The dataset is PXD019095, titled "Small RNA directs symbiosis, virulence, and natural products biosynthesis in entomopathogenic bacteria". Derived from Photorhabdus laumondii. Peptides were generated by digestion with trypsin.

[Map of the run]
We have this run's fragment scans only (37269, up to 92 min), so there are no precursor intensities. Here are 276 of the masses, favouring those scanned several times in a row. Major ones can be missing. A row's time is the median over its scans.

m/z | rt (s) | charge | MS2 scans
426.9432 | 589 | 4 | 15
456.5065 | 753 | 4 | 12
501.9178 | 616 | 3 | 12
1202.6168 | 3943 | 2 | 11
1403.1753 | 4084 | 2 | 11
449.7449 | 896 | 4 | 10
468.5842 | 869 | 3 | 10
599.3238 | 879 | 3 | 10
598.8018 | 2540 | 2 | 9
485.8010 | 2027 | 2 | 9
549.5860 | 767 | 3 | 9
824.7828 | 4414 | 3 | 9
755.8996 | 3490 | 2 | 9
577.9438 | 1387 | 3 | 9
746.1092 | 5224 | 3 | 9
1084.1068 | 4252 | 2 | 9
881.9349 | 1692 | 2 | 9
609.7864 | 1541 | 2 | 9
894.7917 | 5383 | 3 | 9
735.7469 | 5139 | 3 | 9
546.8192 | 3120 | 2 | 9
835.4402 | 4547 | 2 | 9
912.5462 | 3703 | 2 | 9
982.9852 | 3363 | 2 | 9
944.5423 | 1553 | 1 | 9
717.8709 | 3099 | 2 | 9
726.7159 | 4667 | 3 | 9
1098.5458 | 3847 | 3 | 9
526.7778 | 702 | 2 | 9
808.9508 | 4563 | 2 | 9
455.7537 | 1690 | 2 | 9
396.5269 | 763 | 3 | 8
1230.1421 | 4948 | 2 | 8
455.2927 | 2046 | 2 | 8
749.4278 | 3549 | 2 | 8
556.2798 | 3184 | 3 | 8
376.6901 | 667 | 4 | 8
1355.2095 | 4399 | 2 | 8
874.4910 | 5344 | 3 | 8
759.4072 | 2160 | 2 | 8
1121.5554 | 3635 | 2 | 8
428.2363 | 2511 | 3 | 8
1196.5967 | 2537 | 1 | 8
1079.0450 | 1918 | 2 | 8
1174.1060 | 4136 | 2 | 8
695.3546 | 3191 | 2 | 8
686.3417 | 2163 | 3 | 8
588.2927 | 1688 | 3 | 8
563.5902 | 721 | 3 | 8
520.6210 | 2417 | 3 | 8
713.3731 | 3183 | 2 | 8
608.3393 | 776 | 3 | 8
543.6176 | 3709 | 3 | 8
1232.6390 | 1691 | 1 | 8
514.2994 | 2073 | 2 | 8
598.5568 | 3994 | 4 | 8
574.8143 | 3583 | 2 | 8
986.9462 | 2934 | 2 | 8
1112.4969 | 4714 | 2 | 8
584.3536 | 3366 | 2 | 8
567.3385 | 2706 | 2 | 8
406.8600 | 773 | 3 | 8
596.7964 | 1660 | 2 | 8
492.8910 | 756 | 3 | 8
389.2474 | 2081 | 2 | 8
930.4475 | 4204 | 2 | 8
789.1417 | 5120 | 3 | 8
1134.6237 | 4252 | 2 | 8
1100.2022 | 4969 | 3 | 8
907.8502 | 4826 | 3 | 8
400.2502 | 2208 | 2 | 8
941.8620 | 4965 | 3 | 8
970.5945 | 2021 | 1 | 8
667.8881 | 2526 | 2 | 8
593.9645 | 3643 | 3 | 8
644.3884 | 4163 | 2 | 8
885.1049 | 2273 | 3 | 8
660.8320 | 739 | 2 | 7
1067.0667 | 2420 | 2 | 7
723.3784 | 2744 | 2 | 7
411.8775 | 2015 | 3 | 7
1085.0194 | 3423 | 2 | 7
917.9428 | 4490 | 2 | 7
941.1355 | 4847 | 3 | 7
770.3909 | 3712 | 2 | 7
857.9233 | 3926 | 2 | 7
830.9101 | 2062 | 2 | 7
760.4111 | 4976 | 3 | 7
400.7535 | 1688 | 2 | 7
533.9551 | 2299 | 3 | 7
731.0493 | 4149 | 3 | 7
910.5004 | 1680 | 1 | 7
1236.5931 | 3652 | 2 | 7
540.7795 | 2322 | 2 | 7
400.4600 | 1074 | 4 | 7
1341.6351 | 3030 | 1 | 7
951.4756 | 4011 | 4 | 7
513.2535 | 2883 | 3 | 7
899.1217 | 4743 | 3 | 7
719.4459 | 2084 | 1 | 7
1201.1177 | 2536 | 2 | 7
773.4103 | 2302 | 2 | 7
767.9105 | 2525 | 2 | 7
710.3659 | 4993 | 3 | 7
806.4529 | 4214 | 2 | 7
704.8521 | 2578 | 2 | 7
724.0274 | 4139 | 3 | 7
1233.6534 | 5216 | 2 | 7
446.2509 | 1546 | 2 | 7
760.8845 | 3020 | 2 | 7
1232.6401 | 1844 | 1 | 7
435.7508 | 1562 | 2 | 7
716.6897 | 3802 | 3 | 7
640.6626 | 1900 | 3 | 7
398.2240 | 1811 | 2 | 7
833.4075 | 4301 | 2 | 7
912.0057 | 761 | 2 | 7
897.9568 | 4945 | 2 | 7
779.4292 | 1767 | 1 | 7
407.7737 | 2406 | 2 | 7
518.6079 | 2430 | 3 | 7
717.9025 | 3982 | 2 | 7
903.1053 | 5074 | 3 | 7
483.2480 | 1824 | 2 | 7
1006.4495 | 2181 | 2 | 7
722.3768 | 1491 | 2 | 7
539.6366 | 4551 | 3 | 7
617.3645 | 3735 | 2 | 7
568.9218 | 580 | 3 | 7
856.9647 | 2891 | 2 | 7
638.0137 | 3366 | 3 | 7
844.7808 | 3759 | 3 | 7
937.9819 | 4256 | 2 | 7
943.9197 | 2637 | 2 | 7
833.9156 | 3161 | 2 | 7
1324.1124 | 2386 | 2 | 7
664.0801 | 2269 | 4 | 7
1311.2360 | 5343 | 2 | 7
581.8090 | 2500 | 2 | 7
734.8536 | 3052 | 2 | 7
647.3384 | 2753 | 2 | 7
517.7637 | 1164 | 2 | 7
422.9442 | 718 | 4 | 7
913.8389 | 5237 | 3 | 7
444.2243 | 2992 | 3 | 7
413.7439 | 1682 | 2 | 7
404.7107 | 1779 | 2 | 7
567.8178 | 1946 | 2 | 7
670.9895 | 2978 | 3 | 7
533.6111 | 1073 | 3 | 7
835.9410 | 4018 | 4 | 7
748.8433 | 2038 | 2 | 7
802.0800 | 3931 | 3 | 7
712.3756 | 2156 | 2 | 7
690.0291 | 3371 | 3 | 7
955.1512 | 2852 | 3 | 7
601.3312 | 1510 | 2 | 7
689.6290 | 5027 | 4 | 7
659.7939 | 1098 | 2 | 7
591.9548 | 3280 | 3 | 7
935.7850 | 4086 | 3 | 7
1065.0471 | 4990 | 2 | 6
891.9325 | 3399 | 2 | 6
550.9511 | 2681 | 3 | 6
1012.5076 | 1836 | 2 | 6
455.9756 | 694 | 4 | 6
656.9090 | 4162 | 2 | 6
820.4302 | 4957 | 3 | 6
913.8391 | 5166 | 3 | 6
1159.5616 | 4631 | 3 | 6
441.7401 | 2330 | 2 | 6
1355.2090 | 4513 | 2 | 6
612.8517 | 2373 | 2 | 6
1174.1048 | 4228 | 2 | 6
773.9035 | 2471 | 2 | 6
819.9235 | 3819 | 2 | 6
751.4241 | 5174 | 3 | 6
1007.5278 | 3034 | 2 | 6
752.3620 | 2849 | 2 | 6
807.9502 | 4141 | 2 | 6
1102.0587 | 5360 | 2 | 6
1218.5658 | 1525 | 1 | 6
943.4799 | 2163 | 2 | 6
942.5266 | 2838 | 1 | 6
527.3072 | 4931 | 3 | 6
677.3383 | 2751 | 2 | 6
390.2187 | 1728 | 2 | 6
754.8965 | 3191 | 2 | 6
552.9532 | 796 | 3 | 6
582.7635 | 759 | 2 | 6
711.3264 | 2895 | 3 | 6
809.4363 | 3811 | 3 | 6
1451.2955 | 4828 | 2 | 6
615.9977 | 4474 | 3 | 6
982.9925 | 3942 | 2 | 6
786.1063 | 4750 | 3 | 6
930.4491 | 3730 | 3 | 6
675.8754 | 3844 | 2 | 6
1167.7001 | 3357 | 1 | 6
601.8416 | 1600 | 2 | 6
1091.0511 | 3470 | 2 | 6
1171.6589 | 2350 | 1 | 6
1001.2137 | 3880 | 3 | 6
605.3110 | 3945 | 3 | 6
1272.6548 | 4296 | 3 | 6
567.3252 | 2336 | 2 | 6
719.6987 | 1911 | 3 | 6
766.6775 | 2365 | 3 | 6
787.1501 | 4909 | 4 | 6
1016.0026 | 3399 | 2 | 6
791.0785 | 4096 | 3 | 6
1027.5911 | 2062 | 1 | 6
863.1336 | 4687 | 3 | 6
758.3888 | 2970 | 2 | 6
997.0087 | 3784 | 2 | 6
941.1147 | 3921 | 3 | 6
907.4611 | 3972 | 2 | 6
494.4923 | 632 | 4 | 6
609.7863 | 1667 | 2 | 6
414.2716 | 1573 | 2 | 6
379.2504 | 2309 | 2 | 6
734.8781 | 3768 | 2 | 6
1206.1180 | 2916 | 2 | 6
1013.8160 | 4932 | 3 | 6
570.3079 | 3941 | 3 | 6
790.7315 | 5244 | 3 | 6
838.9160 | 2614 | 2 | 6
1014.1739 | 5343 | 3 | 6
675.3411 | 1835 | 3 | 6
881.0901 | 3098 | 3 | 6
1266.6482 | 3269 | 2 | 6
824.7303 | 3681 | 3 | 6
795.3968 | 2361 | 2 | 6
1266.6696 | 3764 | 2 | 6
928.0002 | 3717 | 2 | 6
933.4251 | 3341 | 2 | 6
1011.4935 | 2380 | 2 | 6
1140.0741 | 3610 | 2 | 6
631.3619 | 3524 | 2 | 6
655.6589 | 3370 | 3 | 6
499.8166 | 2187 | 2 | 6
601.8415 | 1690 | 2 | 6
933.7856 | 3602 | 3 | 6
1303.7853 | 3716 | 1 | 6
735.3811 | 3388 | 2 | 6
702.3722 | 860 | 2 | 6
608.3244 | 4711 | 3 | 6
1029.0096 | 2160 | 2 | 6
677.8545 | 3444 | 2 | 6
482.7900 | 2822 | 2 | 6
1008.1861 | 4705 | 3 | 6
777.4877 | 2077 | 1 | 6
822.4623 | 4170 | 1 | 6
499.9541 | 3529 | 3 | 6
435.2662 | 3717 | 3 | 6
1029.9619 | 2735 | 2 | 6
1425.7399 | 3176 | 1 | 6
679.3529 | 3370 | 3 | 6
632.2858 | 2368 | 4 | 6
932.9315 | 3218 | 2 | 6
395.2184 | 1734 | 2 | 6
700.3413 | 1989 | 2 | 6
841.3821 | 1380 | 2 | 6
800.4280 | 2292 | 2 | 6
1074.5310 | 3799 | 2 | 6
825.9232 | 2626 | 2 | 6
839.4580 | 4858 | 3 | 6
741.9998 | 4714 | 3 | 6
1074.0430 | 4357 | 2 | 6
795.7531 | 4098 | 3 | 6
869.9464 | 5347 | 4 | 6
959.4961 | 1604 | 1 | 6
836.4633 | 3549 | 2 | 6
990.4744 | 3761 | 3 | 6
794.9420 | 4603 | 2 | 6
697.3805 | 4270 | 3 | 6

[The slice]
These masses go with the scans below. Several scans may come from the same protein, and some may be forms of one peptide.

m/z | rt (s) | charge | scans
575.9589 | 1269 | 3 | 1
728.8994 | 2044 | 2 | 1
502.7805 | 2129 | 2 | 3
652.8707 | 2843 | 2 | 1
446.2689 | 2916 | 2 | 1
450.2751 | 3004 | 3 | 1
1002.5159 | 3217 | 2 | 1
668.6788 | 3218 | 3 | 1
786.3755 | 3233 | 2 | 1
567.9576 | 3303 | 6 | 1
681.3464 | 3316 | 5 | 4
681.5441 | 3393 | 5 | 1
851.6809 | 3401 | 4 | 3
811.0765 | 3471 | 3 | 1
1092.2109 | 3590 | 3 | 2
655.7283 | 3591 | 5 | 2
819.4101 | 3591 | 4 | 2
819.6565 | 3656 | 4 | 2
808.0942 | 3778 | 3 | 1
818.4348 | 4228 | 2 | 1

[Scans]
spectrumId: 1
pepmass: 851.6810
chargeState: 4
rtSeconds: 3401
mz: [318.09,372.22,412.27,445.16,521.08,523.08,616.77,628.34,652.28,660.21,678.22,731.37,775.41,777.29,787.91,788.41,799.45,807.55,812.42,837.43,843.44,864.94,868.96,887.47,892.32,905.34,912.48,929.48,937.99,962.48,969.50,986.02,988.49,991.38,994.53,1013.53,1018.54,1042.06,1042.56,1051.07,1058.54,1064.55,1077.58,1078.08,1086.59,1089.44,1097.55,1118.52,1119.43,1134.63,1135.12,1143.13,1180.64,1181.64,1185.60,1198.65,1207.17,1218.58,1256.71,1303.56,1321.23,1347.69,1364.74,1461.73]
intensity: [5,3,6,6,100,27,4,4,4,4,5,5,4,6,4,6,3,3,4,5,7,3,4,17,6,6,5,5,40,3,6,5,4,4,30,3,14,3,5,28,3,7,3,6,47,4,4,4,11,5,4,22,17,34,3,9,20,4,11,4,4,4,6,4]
Possible sequences:
* DVN(deam)DSGSSEVQIALLTAQINHLQGHFSEHKK	95%
Fragment assignments: 318.09 = int N(deam)DS | 412.27 = y3 | 445.16 = b4 | 628.34 = y5 | 731.37 = y12^2+ | 775.41 = y6 | 787.91 = y13^2+ | 788.41 = y13^2+ isotope | 843.44 = y14-NH3^2+ | 887.47 = y15^2+ | 892.32 = b9 | 912.48 = y7 | 929.48 = y16-NH3^2+ | 937.99 = y16^2+ | 969.50 = y8 | 986.02 = y17-NH3^2+ | 991.38 = b10 | 994.53 = y17^2+ | 1042.06 = y18-H2O^2+ | 1042.56 = y18-NH3^2+ | 1051.07 = y18^2+ | 1077.58 = y19-H2O^2+ | 1078.08 = y19-NH3^2+ | 1086.59 = y19^2+ | 1097.55 = y9 | 1119.43 = b11 | 1134.63 = y20-NH3^2+ | 1135.12 = y20-NH3^2+ isotope | 1143.13 = y20^2+ | 1198.65 = y21-NH3^2+ | 1207.17 = y21^2+ | 1256.71 = y22^2+ | 1303.56 = b13 | 1321.23 = y23^2+ | 1347.69 = y11 | 1364.74 = y24^2+ | 1461.73 = y12

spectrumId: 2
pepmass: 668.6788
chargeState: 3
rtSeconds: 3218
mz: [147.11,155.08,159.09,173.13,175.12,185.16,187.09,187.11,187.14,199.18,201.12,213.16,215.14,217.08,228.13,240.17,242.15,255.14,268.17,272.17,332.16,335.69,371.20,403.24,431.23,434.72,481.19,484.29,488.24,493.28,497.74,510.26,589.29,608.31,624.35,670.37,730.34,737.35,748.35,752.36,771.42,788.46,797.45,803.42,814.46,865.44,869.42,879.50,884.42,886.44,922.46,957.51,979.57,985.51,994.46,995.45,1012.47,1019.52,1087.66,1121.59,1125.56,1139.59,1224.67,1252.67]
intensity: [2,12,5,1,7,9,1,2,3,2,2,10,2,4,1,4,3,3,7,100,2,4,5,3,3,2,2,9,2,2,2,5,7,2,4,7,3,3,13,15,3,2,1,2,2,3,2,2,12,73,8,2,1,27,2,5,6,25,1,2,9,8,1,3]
Possible sequences:
* RVDIWTDVPGIYTTDPR	99%
Fragment assignments: 155.08 = int PG | 159.09 = imm. W | 175.12 = y1 | 217.08 = int TD | 255.14 = y2-NH3 | 268.17 = int PGI | 272.17 = y2 | 335.69 = b5^2+ | 371.20 = b3 | 431.23 = int PGIY | 434.72 = b7-H2O^2+ | 481.19 = int YTTD | 484.29 = b4 | 488.24 = y4 | 510.26 = y9^2+ | 589.29 = y5 | 608.31 = y11-H2O^2+ | 670.37 = b5 | 752.36 = y6 | 771.42 = b6 | 865.44 = y7 | 869.42 = b7-NH3 | 886.44 = b7 | 922.46 = y8 | 957.51 = a8 | 985.51 = b8 | 1019.52 = y9 | 1139.59 = b10 | 1224.67 = a11 | 1252.67 = b11

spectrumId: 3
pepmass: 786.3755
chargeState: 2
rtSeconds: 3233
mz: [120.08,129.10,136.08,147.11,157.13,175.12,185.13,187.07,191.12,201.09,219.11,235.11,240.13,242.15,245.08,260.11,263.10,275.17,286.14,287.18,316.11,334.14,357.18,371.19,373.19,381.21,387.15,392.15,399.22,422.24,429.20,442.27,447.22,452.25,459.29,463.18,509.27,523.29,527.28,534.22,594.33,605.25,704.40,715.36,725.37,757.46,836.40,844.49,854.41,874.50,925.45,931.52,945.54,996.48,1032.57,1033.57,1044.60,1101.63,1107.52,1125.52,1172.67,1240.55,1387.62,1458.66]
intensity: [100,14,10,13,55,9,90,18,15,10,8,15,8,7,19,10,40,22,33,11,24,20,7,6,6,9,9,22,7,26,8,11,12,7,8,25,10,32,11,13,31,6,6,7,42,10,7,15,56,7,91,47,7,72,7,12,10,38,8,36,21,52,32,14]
Possible sequences:
* IAFDEAAEMATFGAK	99%
Fragment assignments: 120.08 = imm. F | 129.10 = y1-H2O | 147.11 = y1 | 157.13 = a2 | 185.13 = b2 | 191.12 = int AF-CO | 201.09 = int EA | 219.11 = int AF | 235.11 = int FD-CO | 245.08 = int DE | 263.10 = int FD | 275.17 = y3 | 316.11 = int DEA | 334.14 = int AFD | 387.15 = int DEAA | 392.15 = int FDE | 422.24 = y4 | 447.22 = b4 | 463.18 = int AFDE | 523.29 = y5 | 594.33 = y6 | 725.37 = y7 | 836.40 = y8-H2O | 854.41 = y8 | 925.45 = y9 | 996.48 = y10 | 1107.52 = y11-H2O | 1125.52 = y11 | 1240.55 = y12 | 1387.62 = y13 | 1458.66 = y14

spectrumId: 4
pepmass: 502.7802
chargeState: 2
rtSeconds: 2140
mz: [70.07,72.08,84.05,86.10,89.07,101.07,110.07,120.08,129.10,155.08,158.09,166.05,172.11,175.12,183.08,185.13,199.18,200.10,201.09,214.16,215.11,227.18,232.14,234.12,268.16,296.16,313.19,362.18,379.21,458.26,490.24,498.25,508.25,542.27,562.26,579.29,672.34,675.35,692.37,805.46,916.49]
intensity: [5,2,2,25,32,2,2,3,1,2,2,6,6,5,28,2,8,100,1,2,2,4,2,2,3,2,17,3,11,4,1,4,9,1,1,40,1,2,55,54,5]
Possible sequences:
* AQIIAEFGR	99%
Fragment assignments: 84.05 = imm. E-H2O | 86.10 = imm. L/I | 101.07 = imm. Q | 120.08 = imm. F | 158.09 = y1-NH3 | 172.11 = a2 | 175.12 = y1 | 183.08 = b2-NH3 | 185.13 = int IA | 199.18 = int II-CO | 200.10 = b2 | 201.09 = int AE | 215.11 = y2-NH3 | 227.18 = int II | 232.14 = y2 | 296.16 = b3-NH3 | 313.19 = b3 | 362.18 = y3-NH3 | 379.21 = y3 | 458.26 = y8-H2O^2+ | 490.24 = y4-H2O | 508.25 = y4 | 562.26 = y5-NH3 | 579.29 = y5 | 675.35 = y6-NH3 | 692.37 = y6 | 805.46 = y7 | 916.49 = y8-NH3

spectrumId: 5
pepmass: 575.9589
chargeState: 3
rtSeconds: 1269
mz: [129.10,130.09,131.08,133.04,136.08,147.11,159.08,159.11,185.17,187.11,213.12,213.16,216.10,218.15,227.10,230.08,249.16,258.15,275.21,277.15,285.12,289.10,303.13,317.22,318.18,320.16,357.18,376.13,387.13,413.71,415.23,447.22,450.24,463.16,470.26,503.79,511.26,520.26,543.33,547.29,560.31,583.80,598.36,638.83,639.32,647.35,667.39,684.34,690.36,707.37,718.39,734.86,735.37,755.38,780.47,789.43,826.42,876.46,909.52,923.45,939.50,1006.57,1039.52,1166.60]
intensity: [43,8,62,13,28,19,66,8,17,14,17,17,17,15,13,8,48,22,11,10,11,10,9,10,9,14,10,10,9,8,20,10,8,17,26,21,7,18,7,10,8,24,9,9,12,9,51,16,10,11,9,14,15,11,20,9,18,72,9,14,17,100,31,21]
Possible sequences:
* SAVSSQC(cam)PEIGGHVVAK	99%
Fragment assignments: 129.10 = y1-H2O | 130.09 = y1-NH3 | 131.08 = a2 | 133.04 = imm. C(cam) | 147.11 = y1 | 159.08 = b2 | 159.11 = y3^2+ | 187.11 = int VS | 216.10 = int SQ | 218.15 = y2 | 227.10 = int PE | 258.15 = b3 | 285.12 = int SSQ-H2O | 289.10 = int QC(cam) | 303.13 = int SSQ | 317.22 = y3 | 357.18 = int EIGG | 376.13 = int SQC(cam) | 387.13 = int C(cam)PE | 463.16 = int SSQC(cam) | 503.79 = y10^2+ | 583.80 = y11^2+ | 638.83 = y12-H2O^2+ | 639.32 = y12-NH3^2+ | 667.39 = y7 | 734.86 = y14^2+ | 735.37 = y14^2+ isotope | 780.47 = y8 | 909.52 = y9 | 1006.57 = y10 | 1166.60 = y11
Looks chimeric with: NDDTFIEGNK [z=2] - 230.08 = b2 | 318.18 = y3 | 447.22 = y4 | 560.31 = y5 | 707.37 = y6 | 923.45 = y8

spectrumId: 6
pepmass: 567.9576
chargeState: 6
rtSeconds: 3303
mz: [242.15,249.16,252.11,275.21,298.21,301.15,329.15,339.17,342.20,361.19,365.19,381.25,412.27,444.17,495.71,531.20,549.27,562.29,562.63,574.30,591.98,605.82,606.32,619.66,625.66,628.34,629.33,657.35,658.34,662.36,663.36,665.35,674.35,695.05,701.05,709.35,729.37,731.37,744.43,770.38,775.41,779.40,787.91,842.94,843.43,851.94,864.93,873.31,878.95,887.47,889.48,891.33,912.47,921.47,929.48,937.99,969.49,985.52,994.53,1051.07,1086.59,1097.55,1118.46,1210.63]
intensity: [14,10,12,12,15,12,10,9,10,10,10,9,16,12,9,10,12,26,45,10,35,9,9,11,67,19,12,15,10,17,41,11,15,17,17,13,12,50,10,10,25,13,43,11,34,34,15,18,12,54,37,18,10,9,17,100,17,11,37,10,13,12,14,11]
Compared with scan 1, this peptide measures about 0.99 Da lighter. Recurring here: scan 1's y9, y12^2+, y13^2+, y15^2+, y16^2+, y17^2+, y18^2+ and y19^2+. Shifted by that mass: scan 1's b9 to 891.33, b11 to 1118.46.
Possible sequences:
* DVNDSGSSEVQIALLTAQINHLQGHFSEHKK	99%
Fragment assignments: 242.15 = int QI | 252.11 = int NH | 275.21 = y2 | 298.21 = int IAL | 301.15 = a3 | 329.15 = b3 | 365.19 = int INH | 412.27 = y3 | 549.27 = y9^2+ | 591.98 = y15^3+ | 605.82 = y10^2+ | 606.32 = y10^2+ isotope | 625.66 = y16^3+ | 628.34 = y5 | 663.36 = y17^3+ | 665.35 = y11-H2O^2+ | 674.35 = y11^2+ | 701.05 = y18^3+ | 731.37 = y12^2+ | 775.41 = y6 | 779.40 = y13-NH3^2+ | 787.91 = y13^2+ | 842.94 = y14-H2O^2+ | 843.43 = y14-NH3^2+ | 851.94 = y14^2+ | 878.95 = y15-NH3^2+ | 887.47 = y15^2+ | 891.33 = b9 | 912.47 = y7 | 929.48 = y16-NH3^2+ | 937.99 = y16^2+ | 969.49 = y8 | 985.52 = y17-H2O^2+ | 994.53 = y17^2+ | 1051.07 = y18^2+ | 1086.59 = y19^2+ | 1097.55 = y9 | 1118.46 = b11 | 1210.63 = y10

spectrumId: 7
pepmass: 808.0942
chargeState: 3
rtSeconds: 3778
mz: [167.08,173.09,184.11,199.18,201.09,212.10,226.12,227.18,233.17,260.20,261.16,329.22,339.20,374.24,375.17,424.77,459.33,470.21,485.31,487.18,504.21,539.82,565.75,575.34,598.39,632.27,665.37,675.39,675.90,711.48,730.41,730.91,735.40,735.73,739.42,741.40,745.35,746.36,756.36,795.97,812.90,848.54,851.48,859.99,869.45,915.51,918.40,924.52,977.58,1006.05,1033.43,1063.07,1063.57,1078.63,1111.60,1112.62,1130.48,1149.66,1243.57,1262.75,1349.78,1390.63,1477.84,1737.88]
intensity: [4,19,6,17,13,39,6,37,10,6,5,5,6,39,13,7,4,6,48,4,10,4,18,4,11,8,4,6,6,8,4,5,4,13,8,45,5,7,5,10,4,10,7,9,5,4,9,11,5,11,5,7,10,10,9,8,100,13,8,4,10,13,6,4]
Possible sequences:
* AEPNYEQLQSLATEHLLPQLK	99%
Fragment assignments: 173.09 = a2 | 201.09 = b2 | 260.20 = y2 | 339.20 = int LPQ | 375.17 = int PNY | 424.77 = y7^2+ | 485.31 = y4 | 504.21 = int EPNY | 539.82 = y9^2+ | 575.34 = y10^2+ | 598.39 = y5 | 632.27 = int PNYEQ | 675.39 = y12^2+ | 675.90 = y12^2+ isotope | 711.48 = y6 | 730.41 = y13-H2O^2+ | 730.91 = y13-NH3^2+ | 739.42 = y13^2+ | 741.40 = y19^3+ | 745.35 = int PNYEQL | 795.97 = y14^2+ | 848.54 = y7 | 851.48 = y15-NH3^2+ | 859.99 = y15^2+ | 915.51 = y16-H2O^2+ | 924.52 = y16^2+ | 977.58 = y8 | 1006.05 = y17^2+ | 1063.07 = y18^2+ | 1063.57 = y18^2+ isotope | 1078.63 = y9 | 1111.60 = y19^2+ | 1149.66 = y10 | 1262.75 = y11 | 1349.78 = y12 | 1477.84 = y13

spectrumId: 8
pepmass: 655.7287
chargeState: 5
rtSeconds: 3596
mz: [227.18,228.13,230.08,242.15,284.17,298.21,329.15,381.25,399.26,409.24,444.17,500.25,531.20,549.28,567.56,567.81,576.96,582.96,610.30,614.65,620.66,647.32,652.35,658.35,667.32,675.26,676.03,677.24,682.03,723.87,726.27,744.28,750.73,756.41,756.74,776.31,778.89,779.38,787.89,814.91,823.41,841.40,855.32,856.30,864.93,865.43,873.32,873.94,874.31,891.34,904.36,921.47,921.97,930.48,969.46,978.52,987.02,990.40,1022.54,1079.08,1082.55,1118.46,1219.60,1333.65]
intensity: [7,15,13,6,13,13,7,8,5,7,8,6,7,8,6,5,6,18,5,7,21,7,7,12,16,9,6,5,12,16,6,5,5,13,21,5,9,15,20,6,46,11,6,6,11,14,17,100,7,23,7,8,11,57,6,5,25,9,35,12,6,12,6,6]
Against scan 6, the neutral mass is about 128.09 Da lighter. Shared peaks include that scan's b3, b9 and b11. Shifted by that mass: that scan's y3 to 284.17 (y2 here), y5 to 500.25 (y4 here), y6 to 647.32 (y5 here), y8 to 841.40 (y7 here), y9 to 969.46 (y8 here).
Possible sequences:
* DVNDSGSSEVQIALLTAQINHLQGHFSEHK	99%
Fragment assignments: 227.18 = int LL | 228.13 = int VQ | 230.08 = int ND | 242.15 = int QI | 284.17 = y2 | 298.21 = int IAL | 329.15 = b3 | 399.26 = int ALLT | 444.17 = b4 | 500.25 = y4 | 531.20 = b5 | 549.28 = y14^3+ | 582.96 = y15^3+ | 610.30 = y10^2+ | 620.66 = y16^3+ | 647.32 = y5 | 658.35 = y17^3+ | 667.32 = y11^2+ | 675.26 = b7 | 682.03 = y18^3+ | 723.87 = y12^2+ | 744.28 = b8-H2O | 778.89 = y13-H2O^2+ | 779.38 = y13-NH3^2+ | 787.89 = y13^2+ | 814.91 = y14-NH3^2+ | 823.41 = y14^2+ | 841.40 = y7 | 864.93 = y15-H2O^2+ | 865.43 = y15-NH3^2+ | 873.32 = b9-H2O | 873.94 = y15^2+ | 874.31 = b9-NH3 | 891.34 = b9 | 921.47 = y16-H2O^2+ | 921.97 = y16-NH3^2+ | 930.48 = y16^2+ | 969.46 = y8 | 978.52 = y17-NH3^2+ | 987.02 = y17^2+ | 990.40 = b10 | 1022.54 = y18^2+ | 1079.08 = y19^2+ | 1118.46 = b11 | 1219.60 = y10 | 1333.65 = y11

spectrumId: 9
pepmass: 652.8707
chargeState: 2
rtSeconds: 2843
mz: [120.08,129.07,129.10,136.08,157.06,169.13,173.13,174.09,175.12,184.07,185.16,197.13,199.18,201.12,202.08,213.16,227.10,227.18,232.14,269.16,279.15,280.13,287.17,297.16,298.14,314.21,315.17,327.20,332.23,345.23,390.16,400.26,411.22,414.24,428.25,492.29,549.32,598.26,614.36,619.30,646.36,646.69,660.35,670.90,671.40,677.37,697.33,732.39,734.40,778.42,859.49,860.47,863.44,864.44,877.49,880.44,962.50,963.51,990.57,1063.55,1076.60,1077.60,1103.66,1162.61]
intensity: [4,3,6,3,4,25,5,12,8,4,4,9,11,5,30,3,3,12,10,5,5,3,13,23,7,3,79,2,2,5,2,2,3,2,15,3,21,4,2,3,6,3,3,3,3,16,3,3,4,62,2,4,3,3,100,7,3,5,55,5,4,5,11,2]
Possible sequences:
* NSLIVTQGFIGR	99%
Fragment assignments: 120.08 = imm. F | 173.13 = int SL-CO | 174.09 = a2 | 175.12 = y1 | 184.07 = b2-H2O | 185.16 = int IV-CO | 199.18 = int LI-CO | 201.12 = int SL | 202.08 = b2 | 213.16 = int IV | 227.18 = int LI | 232.14 = y2 | 287.17 = a3 | 297.16 = b3-H2O | 298.14 = b3-NH3 | 314.21 = int SLI | 315.17 = b3 | 345.23 = y3 | 400.26 = a4 | 411.22 = b4-NH3 | 428.25 = b4 | 492.29 = y4 | 549.32 = y5 | 660.35 = y6-NH3 | 677.37 = y6 | 778.42 = y7 | 859.49 = y8-H2O | 860.47 = y8-NH3 | 877.49 = y8 | 990.57 = y9 | 1103.66 = y10

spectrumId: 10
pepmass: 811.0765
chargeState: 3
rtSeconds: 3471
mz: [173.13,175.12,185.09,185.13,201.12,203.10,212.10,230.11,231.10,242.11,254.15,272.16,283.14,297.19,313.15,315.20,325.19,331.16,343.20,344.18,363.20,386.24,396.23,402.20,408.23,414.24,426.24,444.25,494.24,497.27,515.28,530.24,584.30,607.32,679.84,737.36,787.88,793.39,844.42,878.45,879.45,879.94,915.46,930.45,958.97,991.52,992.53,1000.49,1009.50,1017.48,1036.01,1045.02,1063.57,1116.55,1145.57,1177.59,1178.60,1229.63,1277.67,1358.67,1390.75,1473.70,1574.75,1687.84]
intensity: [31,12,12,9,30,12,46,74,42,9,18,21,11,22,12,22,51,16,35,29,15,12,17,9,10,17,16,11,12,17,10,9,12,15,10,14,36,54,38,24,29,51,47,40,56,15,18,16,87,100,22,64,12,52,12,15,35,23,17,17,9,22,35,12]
Possible sequences:
* AASLATSAALTDELVSHGELMSTR	99%
Fragment assignments: 173.13 = int SL-CO | 175.12 = y1 | 185.13 = int LA | 201.12 = int SL | 212.10 = b3-H2O | 230.11 = b3 | 254.15 = int ASL-H2O | 272.16 = int ASL | 315.20 = a4 | 325.19 = b4-H2O | 331.16 = int ATSA | 343.20 = b4 | 363.20 = y3 | 386.24 = a5 | 396.23 = b5-H2O | 414.24 = b5 | 494.24 = y4 | 497.27 = b6-H2O | 515.28 = b6 | 584.30 = b7-H2O | 607.32 = y5 | 679.84 = y12^2+ | 737.36 = y13^2+ | 787.88 = y14^2+ | 793.39 = y7 | 844.42 = y15^2+ | 879.94 = y16^2+ | 915.46 = y17^2+ | 930.45 = y8 | 958.97 = y18^2+ | 1009.50 = y19^2+ | 1017.48 = y9 | 1036.01 = y20-H2O^2+ | 1045.02 = y20^2+ | 1116.55 = y10 | 1229.63 = y11 | 1358.67 = y12 | 1473.70 = y13 | 1574.75 = y14 | 1687.84 = y15
Looks chimeric with: TELVDAIAESTELTK [z=2] - 231.10 = b2 | 344.18 = b3 | 878.45 = y8 | 991.52 = y9 | 1177.59 = y11

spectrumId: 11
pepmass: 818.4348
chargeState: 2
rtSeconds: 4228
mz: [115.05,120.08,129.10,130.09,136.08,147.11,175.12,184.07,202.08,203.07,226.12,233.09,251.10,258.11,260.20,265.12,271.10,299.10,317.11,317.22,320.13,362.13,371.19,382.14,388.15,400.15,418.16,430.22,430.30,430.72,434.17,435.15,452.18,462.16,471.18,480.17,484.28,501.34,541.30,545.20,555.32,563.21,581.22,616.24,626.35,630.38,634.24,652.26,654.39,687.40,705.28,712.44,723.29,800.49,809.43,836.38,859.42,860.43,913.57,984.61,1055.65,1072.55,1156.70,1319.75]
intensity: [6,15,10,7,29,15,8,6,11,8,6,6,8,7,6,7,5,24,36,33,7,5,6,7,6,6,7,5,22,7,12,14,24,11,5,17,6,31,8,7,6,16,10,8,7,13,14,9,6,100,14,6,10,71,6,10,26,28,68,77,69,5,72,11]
Possible sequences:
* GGSDYTAALLGEALGLK	99%
Fragment assignments: 115.05 = b2 | 129.10 = y1-H2O | 130.09 = y1-NH3 | 136.08 = imm. Y | 147.11 = y1 | 184.07 = b3-H2O | 202.08 = b3 | 203.07 = int SD | 258.11 = int GEA | 260.20 = y2 | 265.12 = int YT | 299.10 = b4-H2O | 317.11 = b4 | 317.22 = y3 | 371.19 = int LGEA | 430.30 = y4 | 452.18 = a5 | 462.16 = b5-H2O | 480.17 = b5 | 501.34 = y5 | 563.21 = b6-H2O | 581.22 = b6 | 630.38 = y6 | 652.26 = b7 | 687.40 = y7 | 705.28 = b8-H2O | 723.29 = b8 | 800.49 = y8 | 809.43 = prec-H2O^2+ | 836.38 = b9 | 913.57 = y9 | 984.61 = y10 | 1055.65 = y11 | 1156.70 = y12 | 1319.75 = y13

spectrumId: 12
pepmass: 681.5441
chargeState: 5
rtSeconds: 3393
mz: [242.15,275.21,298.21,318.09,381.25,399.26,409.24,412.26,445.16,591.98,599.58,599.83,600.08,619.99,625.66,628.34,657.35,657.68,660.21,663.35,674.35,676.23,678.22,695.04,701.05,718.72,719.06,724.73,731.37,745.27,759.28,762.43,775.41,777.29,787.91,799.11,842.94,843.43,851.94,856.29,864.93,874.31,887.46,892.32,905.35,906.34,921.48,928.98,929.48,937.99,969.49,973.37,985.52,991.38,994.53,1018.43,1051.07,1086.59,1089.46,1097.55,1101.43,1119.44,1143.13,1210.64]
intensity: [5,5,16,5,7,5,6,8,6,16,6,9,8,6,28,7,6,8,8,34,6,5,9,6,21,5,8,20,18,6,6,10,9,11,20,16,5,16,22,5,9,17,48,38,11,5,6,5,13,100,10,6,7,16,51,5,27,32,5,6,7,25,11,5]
The same neutral mass as scan 1, at another charge and at about the same time. The peaks in common include scan 1's y12^2+, y13^2+, y15^2+, y16^2+, y17^2+, y18^2+, y19^2+ and y20^2+.
Possible sequences:
* DVN(deam)DSGSSEVQIALLTAQINHLQGHFSEHKK	98%
Fragment assignments: 242.15 = int QI | 275.21 = y2 | 298.21 = int IAL | 318.09 = int N(deam)DS | 399.26 = int ALLT | 412.26 = y3 | 445.16 = b4 | 591.98 = y15^3+ | 625.66 = y16^3+ | 628.34 = y5 | 663.35 = y17^3+ | 674.35 = y11^2+ | 701.05 = y18^3+ | 724.73 = y19^3+ | 731.37 = y12^2+ | 745.27 = b8-H2O | 762.43 = y20^3+ | 775.41 = y6 | 787.91 = y13^2+ | 842.94 = y14-H2O^2+ | 843.43 = y14-NH3^2+ | 851.94 = y14^2+ | 874.31 = b9-H2O | 887.46 = y15^2+ | 892.32 = b9 | 928.98 = y16-H2O^2+ | 929.48 = y16-NH3^2+ | 937.99 = y16^2+ | 969.49 = y8 | 973.37 = b10-H2O | 985.52 = y17-H2O^2+ | 991.38 = b10 | 994.53 = y17^2+ | 1051.07 = y18^2+ | 1086.59 = y19^2+ | 1097.55 = y9 | 1101.43 = b11-H2O | 1119.44 = b11 | 1143.13 = y20^2+ | 1210.64 = y10

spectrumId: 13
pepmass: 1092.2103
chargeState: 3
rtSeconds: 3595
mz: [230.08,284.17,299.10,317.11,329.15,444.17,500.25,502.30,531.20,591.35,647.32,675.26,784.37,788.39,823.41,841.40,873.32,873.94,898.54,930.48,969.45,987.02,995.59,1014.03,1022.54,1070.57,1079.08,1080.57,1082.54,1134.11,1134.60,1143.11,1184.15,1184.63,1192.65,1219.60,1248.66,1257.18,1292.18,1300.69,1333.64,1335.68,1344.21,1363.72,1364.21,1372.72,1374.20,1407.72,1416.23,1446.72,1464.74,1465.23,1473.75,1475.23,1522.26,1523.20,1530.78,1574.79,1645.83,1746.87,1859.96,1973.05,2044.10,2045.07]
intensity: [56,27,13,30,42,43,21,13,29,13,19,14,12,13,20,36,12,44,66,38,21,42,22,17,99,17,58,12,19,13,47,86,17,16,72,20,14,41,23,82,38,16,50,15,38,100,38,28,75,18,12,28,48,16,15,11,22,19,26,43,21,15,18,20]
Same neutral mass as scan 8, in a different charge state and at about the same time. The peaks in common include that scan's y10, y11, y14^2+, y15^2+, y16^2+, y17^2+, y18^2+ and y19^2+.
Possible sequences:
* DVNDSGSSEVQIALLTAQINHLQGHFSEHK	99%
Fragment assignments: 230.08 = int ND | 284.17 = y2 | 299.10 = int NDS-H2O | 317.11 = int NDS | 329.15 = b3 | 444.17 = b4 | 500.25 = y4 | 531.20 = b5 | 647.32 = y5 | 675.26 = b7 | 784.37 = y6 | 823.41 = y14^2+ | 841.40 = y7 | 873.32 = b9-H2O | 873.94 = y15^2+ | 930.48 = y16^2+ | 969.45 = y8 | 987.02 = y17^2+ | 1014.03 = y18-NH3^2+ | 1022.54 = y18^2+ | 1070.57 = y19-NH3^2+ | 1079.08 = y19^2+ | 1082.54 = y9 | 1134.11 = y20-H2O^2+ | 1134.60 = y20-NH3^2+ | 1143.11 = y20^2+ | 1184.15 = y21-NH3^2+ | 1184.63 = y21-NH3^2+ isotope | 1192.65 = y21^2+ | 1219.60 = y10 | 1248.66 = y22-NH3^2+ | 1257.18 = y22^2+ | 1292.18 = y23-NH3^2+ | 1300.69 = y23^2+ | 1333.64 = y11 | 1335.68 = y24-NH3^2+ | 1344.21 = y24^2+ | 1363.72 = y25-H2O^2+ | 1364.21 = y25-NH3^2+ | 1372.72 = y25^2+ | 1407.72 = y26-NH3^2+ | 1416.23 = y26^2+ | 1446.72 = y12 | 1464.74 = y27-H2O^2+ | 1465.23 = y27-NH3^2+ | 1473.75 = y27^2+ | 1522.26 = y28-NH3^2+ | 1530.78 = y28^2+ | 1574.79 = y13 | 1645.83 = y14 | 1746.87 = y15 | 1859.96 = y16 | 1973.05 = y17 | 2044.10 = y18 | 2045.07 = y18 isotope

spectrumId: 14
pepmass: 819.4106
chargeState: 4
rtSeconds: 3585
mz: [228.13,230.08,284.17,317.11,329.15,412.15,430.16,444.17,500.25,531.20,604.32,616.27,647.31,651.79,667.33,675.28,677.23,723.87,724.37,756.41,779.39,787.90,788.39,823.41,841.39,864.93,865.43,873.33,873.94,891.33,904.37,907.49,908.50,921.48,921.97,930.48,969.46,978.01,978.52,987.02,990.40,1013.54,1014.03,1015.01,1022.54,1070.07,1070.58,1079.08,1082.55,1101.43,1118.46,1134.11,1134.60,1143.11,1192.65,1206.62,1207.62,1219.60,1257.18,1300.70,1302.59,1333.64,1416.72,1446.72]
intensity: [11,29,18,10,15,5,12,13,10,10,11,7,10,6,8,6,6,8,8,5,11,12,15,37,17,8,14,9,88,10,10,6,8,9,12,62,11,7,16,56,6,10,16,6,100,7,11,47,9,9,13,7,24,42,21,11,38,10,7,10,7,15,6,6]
Same neutral mass as scan 13, in a different charge state and at about the same time. Shared peaks include scan 13's y16^2+, y17^2+, y18^2+, y19^2+, y20^2+, y21^2+, y22^2+ and y23^2+.
Possible sequences:
* DVNDSGSSEVQIALLTAQINHLQGHFSEHK	99%
Fragment assignments: 228.13 = int VQ | 230.08 = int ND | 284.17 = y2 | 317.11 = int NDS | 329.15 = b3 | 444.17 = b4 | 500.25 = y4 | 531.20 = b5 | 647.31 = y5 | 667.33 = y11^2+ | 723.87 = y12^2+ | 724.37 = y12^2+ isotope | 779.39 = y13-NH3^2+ | 787.90 = y13^2+ | 788.39 = y13^2+ isotope | 823.41 = y14^2+ | 841.39 = y7 | 864.93 = y15-H2O^2+ | 865.43 = y15-NH3^2+ | 873.33 = b9-H2O | 873.94 = y15^2+ | 891.33 = b9 | 921.48 = y16-H2O^2+ | 921.97 = y16-NH3^2+ | 930.48 = y16^2+ | 969.46 = y8 | 978.01 = y17-H2O^2+ | 978.52 = y17-NH3^2+ | 987.02 = y17^2+ | 990.40 = b10 | 1013.54 = y18-H2O^2+ | 1014.03 = y18-NH3^2+ | 1022.54 = y18^2+ | 1070.07 = y19-H2O^2+ | 1070.58 = y19-NH3^2+ | 1079.08 = y19^2+ | 1082.55 = y9 | 1101.43 = b11-NH3 | 1118.46 = b11 | 1134.11 = y20-H2O^2+ | 1134.60 = y20-NH3^2+ | 1143.11 = y20^2+ | 1192.65 = y21^2+ | 1219.60 = y10 | 1257.18 = y22^2+ | 1300.70 = y23^2+ | 1302.59 = b13 | 1333.64 = y11 | 1446.72 = y12

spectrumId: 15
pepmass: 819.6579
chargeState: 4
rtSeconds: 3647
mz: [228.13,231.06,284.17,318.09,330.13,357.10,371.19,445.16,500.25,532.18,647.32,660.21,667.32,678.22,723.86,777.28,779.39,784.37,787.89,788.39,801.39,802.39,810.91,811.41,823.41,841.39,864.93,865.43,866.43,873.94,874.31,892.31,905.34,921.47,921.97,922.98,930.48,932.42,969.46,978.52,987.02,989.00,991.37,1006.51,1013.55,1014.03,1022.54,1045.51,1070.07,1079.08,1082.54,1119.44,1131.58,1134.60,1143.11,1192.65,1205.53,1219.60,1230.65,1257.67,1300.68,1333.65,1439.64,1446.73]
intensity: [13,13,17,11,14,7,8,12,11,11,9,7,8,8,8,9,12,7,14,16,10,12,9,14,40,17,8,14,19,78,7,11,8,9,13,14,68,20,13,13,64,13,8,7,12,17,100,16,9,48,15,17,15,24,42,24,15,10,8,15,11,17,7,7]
Compared with scan 14, the neutral mass is about 0.99 Da heavier. Recurring here: that scan's y15^2+, y16^2+, y17^2+, y18^2+, y19^2+, y20^2+, y21^2+ and y23^2+. Shifted by that mass: that scan's b3 to 330.13, b4 to 445.16, b5 to 532.18, b9 to 892.31, b11 to 1119.44.
Possible sequences:
* DVN(deam)DSGSSEVQIALLTAQINHLQGHFSEHK	98%
Fragment assignments: 228.13 = int VQ | 231.06 = int N(deam)D | 284.17 = y2 | 318.09 = int N(deam)DS | 330.13 = b3 | 445.16 = b4 | 500.25 = y4 | 532.18 = b5 | 647.32 = y5 | 667.32 = y11^2+ | 723.86 = y12^2+ | 784.37 = y6 | 787.89 = y13^2+ | 788.39 = y13^2+ isotope | 823.41 = y14^2+ | 841.39 = y7 | 864.93 = y15-H2O^2+ | 865.43 = y15-NH3^2+ | 873.94 = y15^2+ | 874.31 = b9-H2O | 892.31 = b9 | 921.47 = y16-H2O^2+ | 921.97 = y16-NH3^2+ | 930.48 = y16^2+ | 969.46 = y8 | 978.52 = y17-NH3^2+ | 987.02 = y17^2+ | 1013.55 = y18-H2O^2+ | 1014.03 = y18-NH3^2+ | 1022.54 = y18^2+ | 1070.07 = y19-H2O^2+ | 1079.08 = y19^2+ | 1082.54 = y9 | 1119.44 = b11 | 1134.60 = y20-NH3^2+ | 1143.11 = y20^2+ | 1192.65 = y21^2+ | 1219.60 = y10 | 1300.68 = y23^2+ | 1333.65 = y11 | 1446.73 = y12

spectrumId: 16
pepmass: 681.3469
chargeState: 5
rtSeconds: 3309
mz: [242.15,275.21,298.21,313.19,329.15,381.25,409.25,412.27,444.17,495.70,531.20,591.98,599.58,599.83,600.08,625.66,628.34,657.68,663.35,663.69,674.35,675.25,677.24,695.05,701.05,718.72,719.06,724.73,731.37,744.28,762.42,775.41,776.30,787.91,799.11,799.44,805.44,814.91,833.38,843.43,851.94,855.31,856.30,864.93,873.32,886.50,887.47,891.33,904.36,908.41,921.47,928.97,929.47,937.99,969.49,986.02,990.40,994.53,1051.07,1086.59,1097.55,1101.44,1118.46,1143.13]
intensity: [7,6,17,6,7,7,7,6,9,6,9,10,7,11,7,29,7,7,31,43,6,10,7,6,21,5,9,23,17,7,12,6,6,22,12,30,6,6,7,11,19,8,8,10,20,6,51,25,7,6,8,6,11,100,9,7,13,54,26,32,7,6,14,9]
The same neutral mass as scan 6, at another charge and at about the same time. Shared peaks include scan 6's y15^3+, y16^2+, y16^3+, y17^2+, y17^3+, y18^2+, y18^3+ and y19^2+.
Possible sequences:
* DVNDSGSSEVQIALLTAQINHLQGHFSEHKK	99%
Fragment assignments: 242.15 = int QI | 275.21 = y2 | 298.21 = int IAL | 313.19 = int QIA | 329.15 = b3 | 412.27 = y3 | 444.17 = b4 | 531.20 = b5 | 591.98 = y15^3+ | 625.66 = y16^3+ | 628.34 = y5 | 663.35 = y17^3+ | 663.69 = y17^3+ isotope | 674.35 = y11^2+ | 675.25 = b7 | 701.05 = y18^3+ | 724.73 = y19^3+ | 731.37 = y12^2+ | 744.28 = b8-H2O | 762.42 = y20^3+ | 775.41 = y6 | 787.91 = y13^2+ | 843.43 = y14-NH3^2+ | 851.94 = y14^2+ | 873.32 = b9-H2O | 887.47 = y15^2+ | 891.33 = b9 | 929.47 = y16-NH3^2+ | 937.99 = y16^2+ | 969.49 = y8 | 986.02 = y17-NH3^2+ | 990.40 = b10 | 994.53 = y17^2+ | 1051.07 = y18^2+ | 1086.59 = y19^2+ | 1097.55 = y9 | 1101.44 = b11-NH3 | 1118.46 = b11 | 1143.13 = y20^2+

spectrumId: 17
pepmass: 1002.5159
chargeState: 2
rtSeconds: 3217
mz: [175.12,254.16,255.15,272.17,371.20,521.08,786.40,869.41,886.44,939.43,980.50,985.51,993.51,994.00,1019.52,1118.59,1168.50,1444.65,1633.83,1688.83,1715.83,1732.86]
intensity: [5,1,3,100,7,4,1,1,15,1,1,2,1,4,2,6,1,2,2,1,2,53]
Same neutral mass as scan 2, at another charge and at about the same time. The peaks in common include that scan's b3, b7, b8, y1, y2 and y9.
Possible sequences:
* RVDIWTDVPGIYTTDPR	90%
Fragment assignments: 175.12 = y1 | 254.16 = y2-H2O | 255.15 = y2-NH3 | 272.17 = y2 | 371.20 = b3 | 869.41 = b7-NH3 | 886.44 = b7 | 985.51 = b8 | 993.51 = prec-H2O^2+ | 994.00 = prec-NH3^2+ | 1019.52 = y9 | 1118.59 = y10 | 1633.83 = y14 | 1715.83 = b15-NH3 | 1732.86 = b15

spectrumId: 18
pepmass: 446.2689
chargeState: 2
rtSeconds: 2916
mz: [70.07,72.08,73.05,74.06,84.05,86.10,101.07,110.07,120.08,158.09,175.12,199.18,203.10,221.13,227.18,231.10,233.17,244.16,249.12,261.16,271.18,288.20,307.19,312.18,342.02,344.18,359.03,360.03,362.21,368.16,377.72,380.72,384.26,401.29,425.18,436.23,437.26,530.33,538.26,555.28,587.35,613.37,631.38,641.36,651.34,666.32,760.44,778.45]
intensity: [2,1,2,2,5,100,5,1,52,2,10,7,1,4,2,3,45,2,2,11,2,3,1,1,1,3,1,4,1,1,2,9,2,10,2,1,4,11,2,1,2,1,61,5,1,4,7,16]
Possible sequences:
* LFTELLR	99%
Fragment assignments: 74.06 = imm. T | 84.05 = imm. E-H2O | 86.10 = imm. L/I | 120.08 = imm. F | 158.09 = y1-NH3 | 175.12 = y1 | 199.18 = int LL-CO | 203.10 = int TE-CO | 221.13 = int FT-CO | 227.18 = int LL | 231.10 = int TE | 233.17 = a2 | 249.12 = int FT | 261.16 = b2 | 271.18 = y2-NH3 | 288.20 = y2 | 307.19 = y5-H2O^2+ | 344.18 = int TEL | 362.21 = b3 | 380.72 = y6-H2O^2+ | 384.26 = y3-NH3 | 401.29 = y3 | 437.26 = prec-H2O^2+ | 530.33 = y4 | 613.37 = y5-H2O | 631.38 = y5 | 760.44 = y6-H2O | 778.45 = y6

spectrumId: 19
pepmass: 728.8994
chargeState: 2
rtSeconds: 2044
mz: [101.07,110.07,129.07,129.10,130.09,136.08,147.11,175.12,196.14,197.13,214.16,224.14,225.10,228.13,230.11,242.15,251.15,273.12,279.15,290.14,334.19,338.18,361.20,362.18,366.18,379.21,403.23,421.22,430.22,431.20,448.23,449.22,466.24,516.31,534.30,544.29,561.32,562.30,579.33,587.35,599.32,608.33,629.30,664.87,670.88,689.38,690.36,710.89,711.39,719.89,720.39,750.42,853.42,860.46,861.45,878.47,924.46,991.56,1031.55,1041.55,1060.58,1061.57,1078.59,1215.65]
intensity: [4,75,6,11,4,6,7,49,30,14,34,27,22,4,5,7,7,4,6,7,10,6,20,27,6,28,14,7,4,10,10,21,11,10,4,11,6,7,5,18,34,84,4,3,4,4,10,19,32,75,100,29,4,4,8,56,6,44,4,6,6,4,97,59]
Possible sequences:
* QIHSIQYAIIDR	99%
Fragment assignments: 101.07 = a1 | 110.07 = imm. H | 136.08 = imm. Y | 175.12 = y1 | 214.16 = a2 | 224.14 = b2-H2O | 225.10 = int HS | 242.15 = b2 | 251.15 = int IH | 273.12 = y2-NH3 | 290.14 = y2 | 338.18 = int IHS | 361.20 = b3-H2O | 362.18 = b3-NH3 | 379.21 = b3 | 403.23 = y3 | 448.23 = b4-H2O | 449.22 = b4-NH3 | 466.24 = b4 | 516.31 = y4 | 561.32 = b5-H2O | 562.30 = b5-NH3 | 579.33 = b5 | 587.35 = y5 | 599.32 = y10-H2O^2+ | 608.33 = y10^2+ | 664.87 = y11^2+ | 689.38 = b6-H2O | 690.36 = b6-NH3 | 719.89 = prec-H2O^2+ | 720.39 = prec-NH3^2+ | 750.42 = y6 | 853.42 = b7-NH3 | 860.46 = y7-H2O | 861.45 = y7-NH3 | 878.47 = y7 | 924.46 = b8-NH3 | 991.56 = y8 | 1060.58 = y9-H2O | 1061.57 = y9-NH3 | 1078.59 = y9 | 1215.65 = y10

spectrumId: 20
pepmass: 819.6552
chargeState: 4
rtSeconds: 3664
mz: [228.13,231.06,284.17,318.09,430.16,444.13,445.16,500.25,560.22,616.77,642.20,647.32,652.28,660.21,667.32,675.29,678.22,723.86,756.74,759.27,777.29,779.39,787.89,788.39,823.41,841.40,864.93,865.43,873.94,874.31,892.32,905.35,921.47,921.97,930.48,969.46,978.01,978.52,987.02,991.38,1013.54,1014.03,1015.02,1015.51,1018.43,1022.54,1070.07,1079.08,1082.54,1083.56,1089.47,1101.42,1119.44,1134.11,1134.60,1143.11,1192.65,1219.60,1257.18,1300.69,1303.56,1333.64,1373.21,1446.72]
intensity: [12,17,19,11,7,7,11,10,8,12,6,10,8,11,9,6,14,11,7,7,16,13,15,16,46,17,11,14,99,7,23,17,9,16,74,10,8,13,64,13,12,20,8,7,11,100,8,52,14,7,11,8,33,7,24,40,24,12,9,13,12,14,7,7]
Same precursor as scan 15 and at about the same time. The peaks in common include that scan's y15^2+, y16^2+, y17^2+, y18^2+, y19^2+, y20^2+, y21^2+ and y23^2+.
Possible sequences:
* DVN(deam)DSGSSEVQIALLTAQINHLQGHFSEHK	98%
Fragment assignments: 228.13 = int VQ | 231.06 = int N(deam)D | 284.17 = y2 | 318.09 = int N(deam)DS | 445.16 = b4 | 500.25 = y4 | 647.32 = y5 | 667.32 = y11^2+ | 723.86 = y12^2+ | 787.89 = y13^2+ | 788.39 = y13^2+ isotope | 823.41 = y14^2+ | 841.40 = y7 | 864.93 = y15-H2O^2+ | 865.43 = y15-NH3^2+ | 873.94 = y15^2+ | 874.31 = b9-H2O | 892.32 = b9 | 921.47 = y16-H2O^2+ | 921.97 = y16-NH3^2+ | 930.48 = y16^2+ | 969.46 = y8 | 978.01 = y17-H2O^2+ | 978.52 = y17-NH3^2+ | 987.02 = y17^2+ | 991.38 = b10 | 1013.54 = y18-H2O^2+ | 1014.03 = y18-NH3^2+ | 1022.54 = y18^2+ | 1070.07 = y19-H2O^2+ | 1079.08 = y19^2+ | 1082.54 = y9 | 1101.42 = b11-H2O | 1119.44 = b11 | 1134.11 = y20-H2O^2+ | 1134.60 = y20-NH3^2+ | 1143.11 = y20^2+ | 1192.65 = y21^2+ | 1219.60 = y10 | 1257.18 = y22^2+ | 1300.69 = y23^2+ | 1303.56 = b13 | 1333.64 = y11 | 1446.72 = y12

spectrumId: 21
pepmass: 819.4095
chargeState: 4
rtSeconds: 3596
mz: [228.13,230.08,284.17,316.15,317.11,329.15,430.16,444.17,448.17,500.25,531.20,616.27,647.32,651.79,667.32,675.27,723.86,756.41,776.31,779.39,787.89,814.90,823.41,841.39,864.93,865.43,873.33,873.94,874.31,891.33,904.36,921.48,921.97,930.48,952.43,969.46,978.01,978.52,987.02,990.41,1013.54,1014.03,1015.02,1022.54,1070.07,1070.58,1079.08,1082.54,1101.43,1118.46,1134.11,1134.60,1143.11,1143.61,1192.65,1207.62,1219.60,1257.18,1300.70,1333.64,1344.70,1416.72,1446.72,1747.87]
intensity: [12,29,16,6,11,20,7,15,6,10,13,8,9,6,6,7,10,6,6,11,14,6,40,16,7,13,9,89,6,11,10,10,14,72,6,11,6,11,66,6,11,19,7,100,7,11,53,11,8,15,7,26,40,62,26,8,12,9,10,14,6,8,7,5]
Same neutral mass as scan 13, at another charge and at about the same time. Recurring here: scan 13's y15^2+, y16^2+, y17^2+, y18^2+, y19^2+, y20^2+, y21^2+ and y22^2+.
Possible sequences:
* DVNDSGSSEVQIALLTAQINHLQGHFSEHK	99%
Fragment assignments: 228.13 = int VQ | 230.08 = int ND | 284.17 = y2 | 316.15 = int SEV | 317.11 = int NDS | 329.15 = b3 | 444.17 = b4 | 500.25 = y4 | 531.20 = b5 | 647.32 = y5 | 667.32 = y11^2+ | 675.27 = b7 | 723.86 = y12^2+ | 779.39 = y13-NH3^2+ | 787.89 = y13^2+ | 814.90 = prec-H2O^4+ | 823.41 = y14^2+ | 841.39 = y7 | 864.93 = y15-H2O^2+ | 865.43 = y15-NH3^2+ | 873.33 = b9-H2O | 873.94 = y15^2+ | 874.31 = b9-NH3 | 891.33 = b9 | 921.48 = y16-H2O^2+ | 921.97 = y16-NH3^2+ | 930.48 = y16^2+ | 952.43 = y8-NH3 | 969.46 = y8 | 978.01 = y17-H2O^2+ | 978.52 = y17-NH3^2+ | 987.02 = y17^2+ | 990.41 = b10 | 1013.54 = y18-H2O^2+ | 1014.03 = y18-NH3^2+ | 1022.54 = y18^2+ | 1070.07 = y19-H2O^2+ | 1070.58 = y19-NH3^2+ | 1079.08 = y19^2+ | 1082.54 = y9 | 1101.43 = b11-NH3 | 1118.46 = b11 | 1134.11 = y20-H2O^2+ | 1134.60 = y20-NH3^2+ | 1143.11 = y20^2+ | 1143.61 = y20^2+ isotope | 1192.65 = y21^2+ | 1219.60 = y10 | 1257.18 = y22^2+ | 1333.64 = y11 | 1446.72 = y12

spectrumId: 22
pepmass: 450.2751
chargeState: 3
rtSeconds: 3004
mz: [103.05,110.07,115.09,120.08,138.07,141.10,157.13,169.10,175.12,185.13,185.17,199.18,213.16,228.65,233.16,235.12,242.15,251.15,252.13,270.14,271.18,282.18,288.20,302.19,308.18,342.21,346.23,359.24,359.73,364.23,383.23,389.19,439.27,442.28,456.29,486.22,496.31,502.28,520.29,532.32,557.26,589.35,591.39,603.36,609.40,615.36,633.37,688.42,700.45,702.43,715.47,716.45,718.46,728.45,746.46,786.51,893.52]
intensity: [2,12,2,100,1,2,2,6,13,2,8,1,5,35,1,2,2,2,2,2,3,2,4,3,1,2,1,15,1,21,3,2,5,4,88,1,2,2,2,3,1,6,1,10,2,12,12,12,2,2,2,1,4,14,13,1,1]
Possible sequences:
* ILHPATLFPAIR	99%
Fragment assignments: 110.07 = imm. H | 120.08 = imm. F | 141.10 = int PA-CO | 157.13 = int AI-CO | 169.10 = int PA | 175.12 = y1 | 185.13 = int AI | 199.18 = a2 | 228.65 = y4^2+ | 235.12 = int HP | 251.15 = int LH | 252.13 = int PAT-H2O | 270.14 = int PAT | 271.18 = y2-NH3 | 282.18 = int PAI | 288.20 = y2 | 302.19 = y5^2+ | 308.18 = b6-H2O^2+ | 342.21 = y3-NH3 | 346.23 = b3-H2O | 359.24 = y3 | 364.23 = b3 | 383.23 = int PATL | 439.27 = y4-NH3 | 456.29 = y4 | 532.32 = b5 | 603.36 = y5 | 615.36 = b6-H2O | 633.37 = b6 | 716.45 = y6 | 718.46 = a7 | 728.45 = b7-H2O | 746.46 = b7 | 893.52 = b8

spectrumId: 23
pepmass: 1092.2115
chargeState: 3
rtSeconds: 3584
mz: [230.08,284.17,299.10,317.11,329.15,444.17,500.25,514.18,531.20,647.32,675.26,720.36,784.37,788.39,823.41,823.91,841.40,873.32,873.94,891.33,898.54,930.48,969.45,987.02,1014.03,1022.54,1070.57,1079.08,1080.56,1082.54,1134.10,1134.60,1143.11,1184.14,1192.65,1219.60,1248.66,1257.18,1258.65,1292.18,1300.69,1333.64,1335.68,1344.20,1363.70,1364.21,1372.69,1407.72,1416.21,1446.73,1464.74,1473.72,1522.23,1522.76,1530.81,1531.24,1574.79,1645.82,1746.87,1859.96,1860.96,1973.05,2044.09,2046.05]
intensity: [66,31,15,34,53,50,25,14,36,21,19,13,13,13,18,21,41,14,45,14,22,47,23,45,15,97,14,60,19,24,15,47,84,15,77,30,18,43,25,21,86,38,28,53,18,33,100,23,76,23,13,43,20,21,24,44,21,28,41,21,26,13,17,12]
Same neutral mass as scan 14, in a different charge state and at about the same time. The peaks in common include scan 14's y16^2+, y17^2+, y18^2+, y19^2+, y20^2+, y21^2+, y22^2+ and y23^2+.
Possible sequences:
* DVNDSGSSEVQIALLTAQINHLQGHFSEHK	98%
Fragment assignments: 230.08 = int ND | 284.17 = y2 | 299.10 = int NDS-H2O | 317.11 = int NDS | 329.15 = b3 | 444.17 = b4 | 500.25 = y4 | 514.18 = b5-NH3 | 531.20 = b5 | 647.32 = y5 | 675.26 = b7 | 784.37 = y6 | 823.41 = y14^2+ | 823.91 = y14^2+ isotope | 841.40 = y7 | 873.32 = b9-H2O | 873.94 = y15^2+ | 891.33 = b9 | 930.48 = y16^2+ | 969.45 = y8 | 987.02 = y17^2+ | 1014.03 = y18-NH3^2+ | 1022.54 = y18^2+ | 1070.57 = y19-NH3^2+ | 1079.08 = y19^2+ | 1082.54 = y9 | 1134.10 = y20-H2O^2+ | 1134.60 = y20-NH3^2+ | 1143.11 = y20^2+ | 1184.14 = y21-NH3^2+ | 1192.65 = y21^2+ | 1219.60 = y10 | 1248.66 = y22-NH3^2+ | 1257.18 = y22^2+ | 1292.18 = y23-NH3^2+ | 1300.69 = y23^2+ | 1333.64 = y11 | 1335.68 = y24-NH3^2+ | 1344.20 = y24^2+ | 1363.70 = y25-H2O^2+ | 1364.21 = y25-NH3^2+ | 1407.72 = y26-NH3^2+ | 1446.73 = y12 | 1464.74 = y27-H2O^2+ | 1522.23 = y28-NH3^2+ | 1522.76 = y28-NH3^2+ isotope | 1574.79 = y13 | 1645.82 = y14 | 1746.87 = y15 | 1859.96 = y16 | 1860.96 = y16 isotope | 1973.05 = y17 | 2044.09 = y18

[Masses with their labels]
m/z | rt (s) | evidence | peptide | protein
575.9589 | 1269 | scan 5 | SAVSSQC(cam)PEIGGHVVAK | lysC
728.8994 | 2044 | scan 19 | QIHSIQYAIIDR | lysC
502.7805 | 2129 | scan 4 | AQIIAEFGR | rpsO
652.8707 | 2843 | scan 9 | NSLIVTQGFIGR | lysC
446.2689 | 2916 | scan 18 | LFTELLR | lysC
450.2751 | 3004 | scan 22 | ILHPATLFPAIR | lysC
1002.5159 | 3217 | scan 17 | RVDIWTDVPGIYTTDPR | lysC
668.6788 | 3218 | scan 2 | RVDIWTDVPGIYTTDPR | lysC
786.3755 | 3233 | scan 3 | IAFDEAAEMATFGAK | lysC
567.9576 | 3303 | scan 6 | DVNDSGSSEVQIALLTAQINHLQGHFSEHKK | rpsO
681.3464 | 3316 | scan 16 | DVNDSGSSEVQIALLTAQINHLQGHFSEHKK | rpsO
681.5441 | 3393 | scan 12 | DVN(deam)DSGSSEVQIALLTAQINHLQGHFSEHKK | rpsO
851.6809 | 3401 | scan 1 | DVN(deam)DSGSSEVQIALLTAQINHLQGHFSEHKK | rpsO
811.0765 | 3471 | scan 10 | AASLATSAALTDELVSHGELMSTR | lysC
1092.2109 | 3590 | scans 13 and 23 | DVNDSGSSEVQIALLTAQINHLQGHFSEHK | rpsO
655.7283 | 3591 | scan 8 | DVNDSGSSEVQIALLTAQINHLQGHFSEHK | rpsO
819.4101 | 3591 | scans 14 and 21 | DVNDSGSSEVQIALLTAQINHLQGHFSEHK | rpsO
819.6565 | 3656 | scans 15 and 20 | DVN(deam)DSGSSEVQIALLTAQINHLQGHFSEHK | rpsO
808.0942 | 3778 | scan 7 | AEPNYEQLQSLATEHLLPQLK | lysC
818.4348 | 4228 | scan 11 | GGSDYTAALLGEALGLK | lysC

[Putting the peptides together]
- Scans 1, 4, 6, 8, 12, 13, 14, 15, 16, 20, 21 and 23: 3 peptides of Small ribosomal subunit protein uS15 (rpsO, Q7MYY9). These scans cover residues 9-48 of its 89 residues.
- Scans 2, 3, 5, 7, 9, 10, 11, 17, 18, 19 and 22: 10 peptides of Aspartokinase (lysC, Q7MZB3). These scans cover residues 2-18, 76-87, 111-141, 165-197, 209-242 and 253-279 of its 459 residues.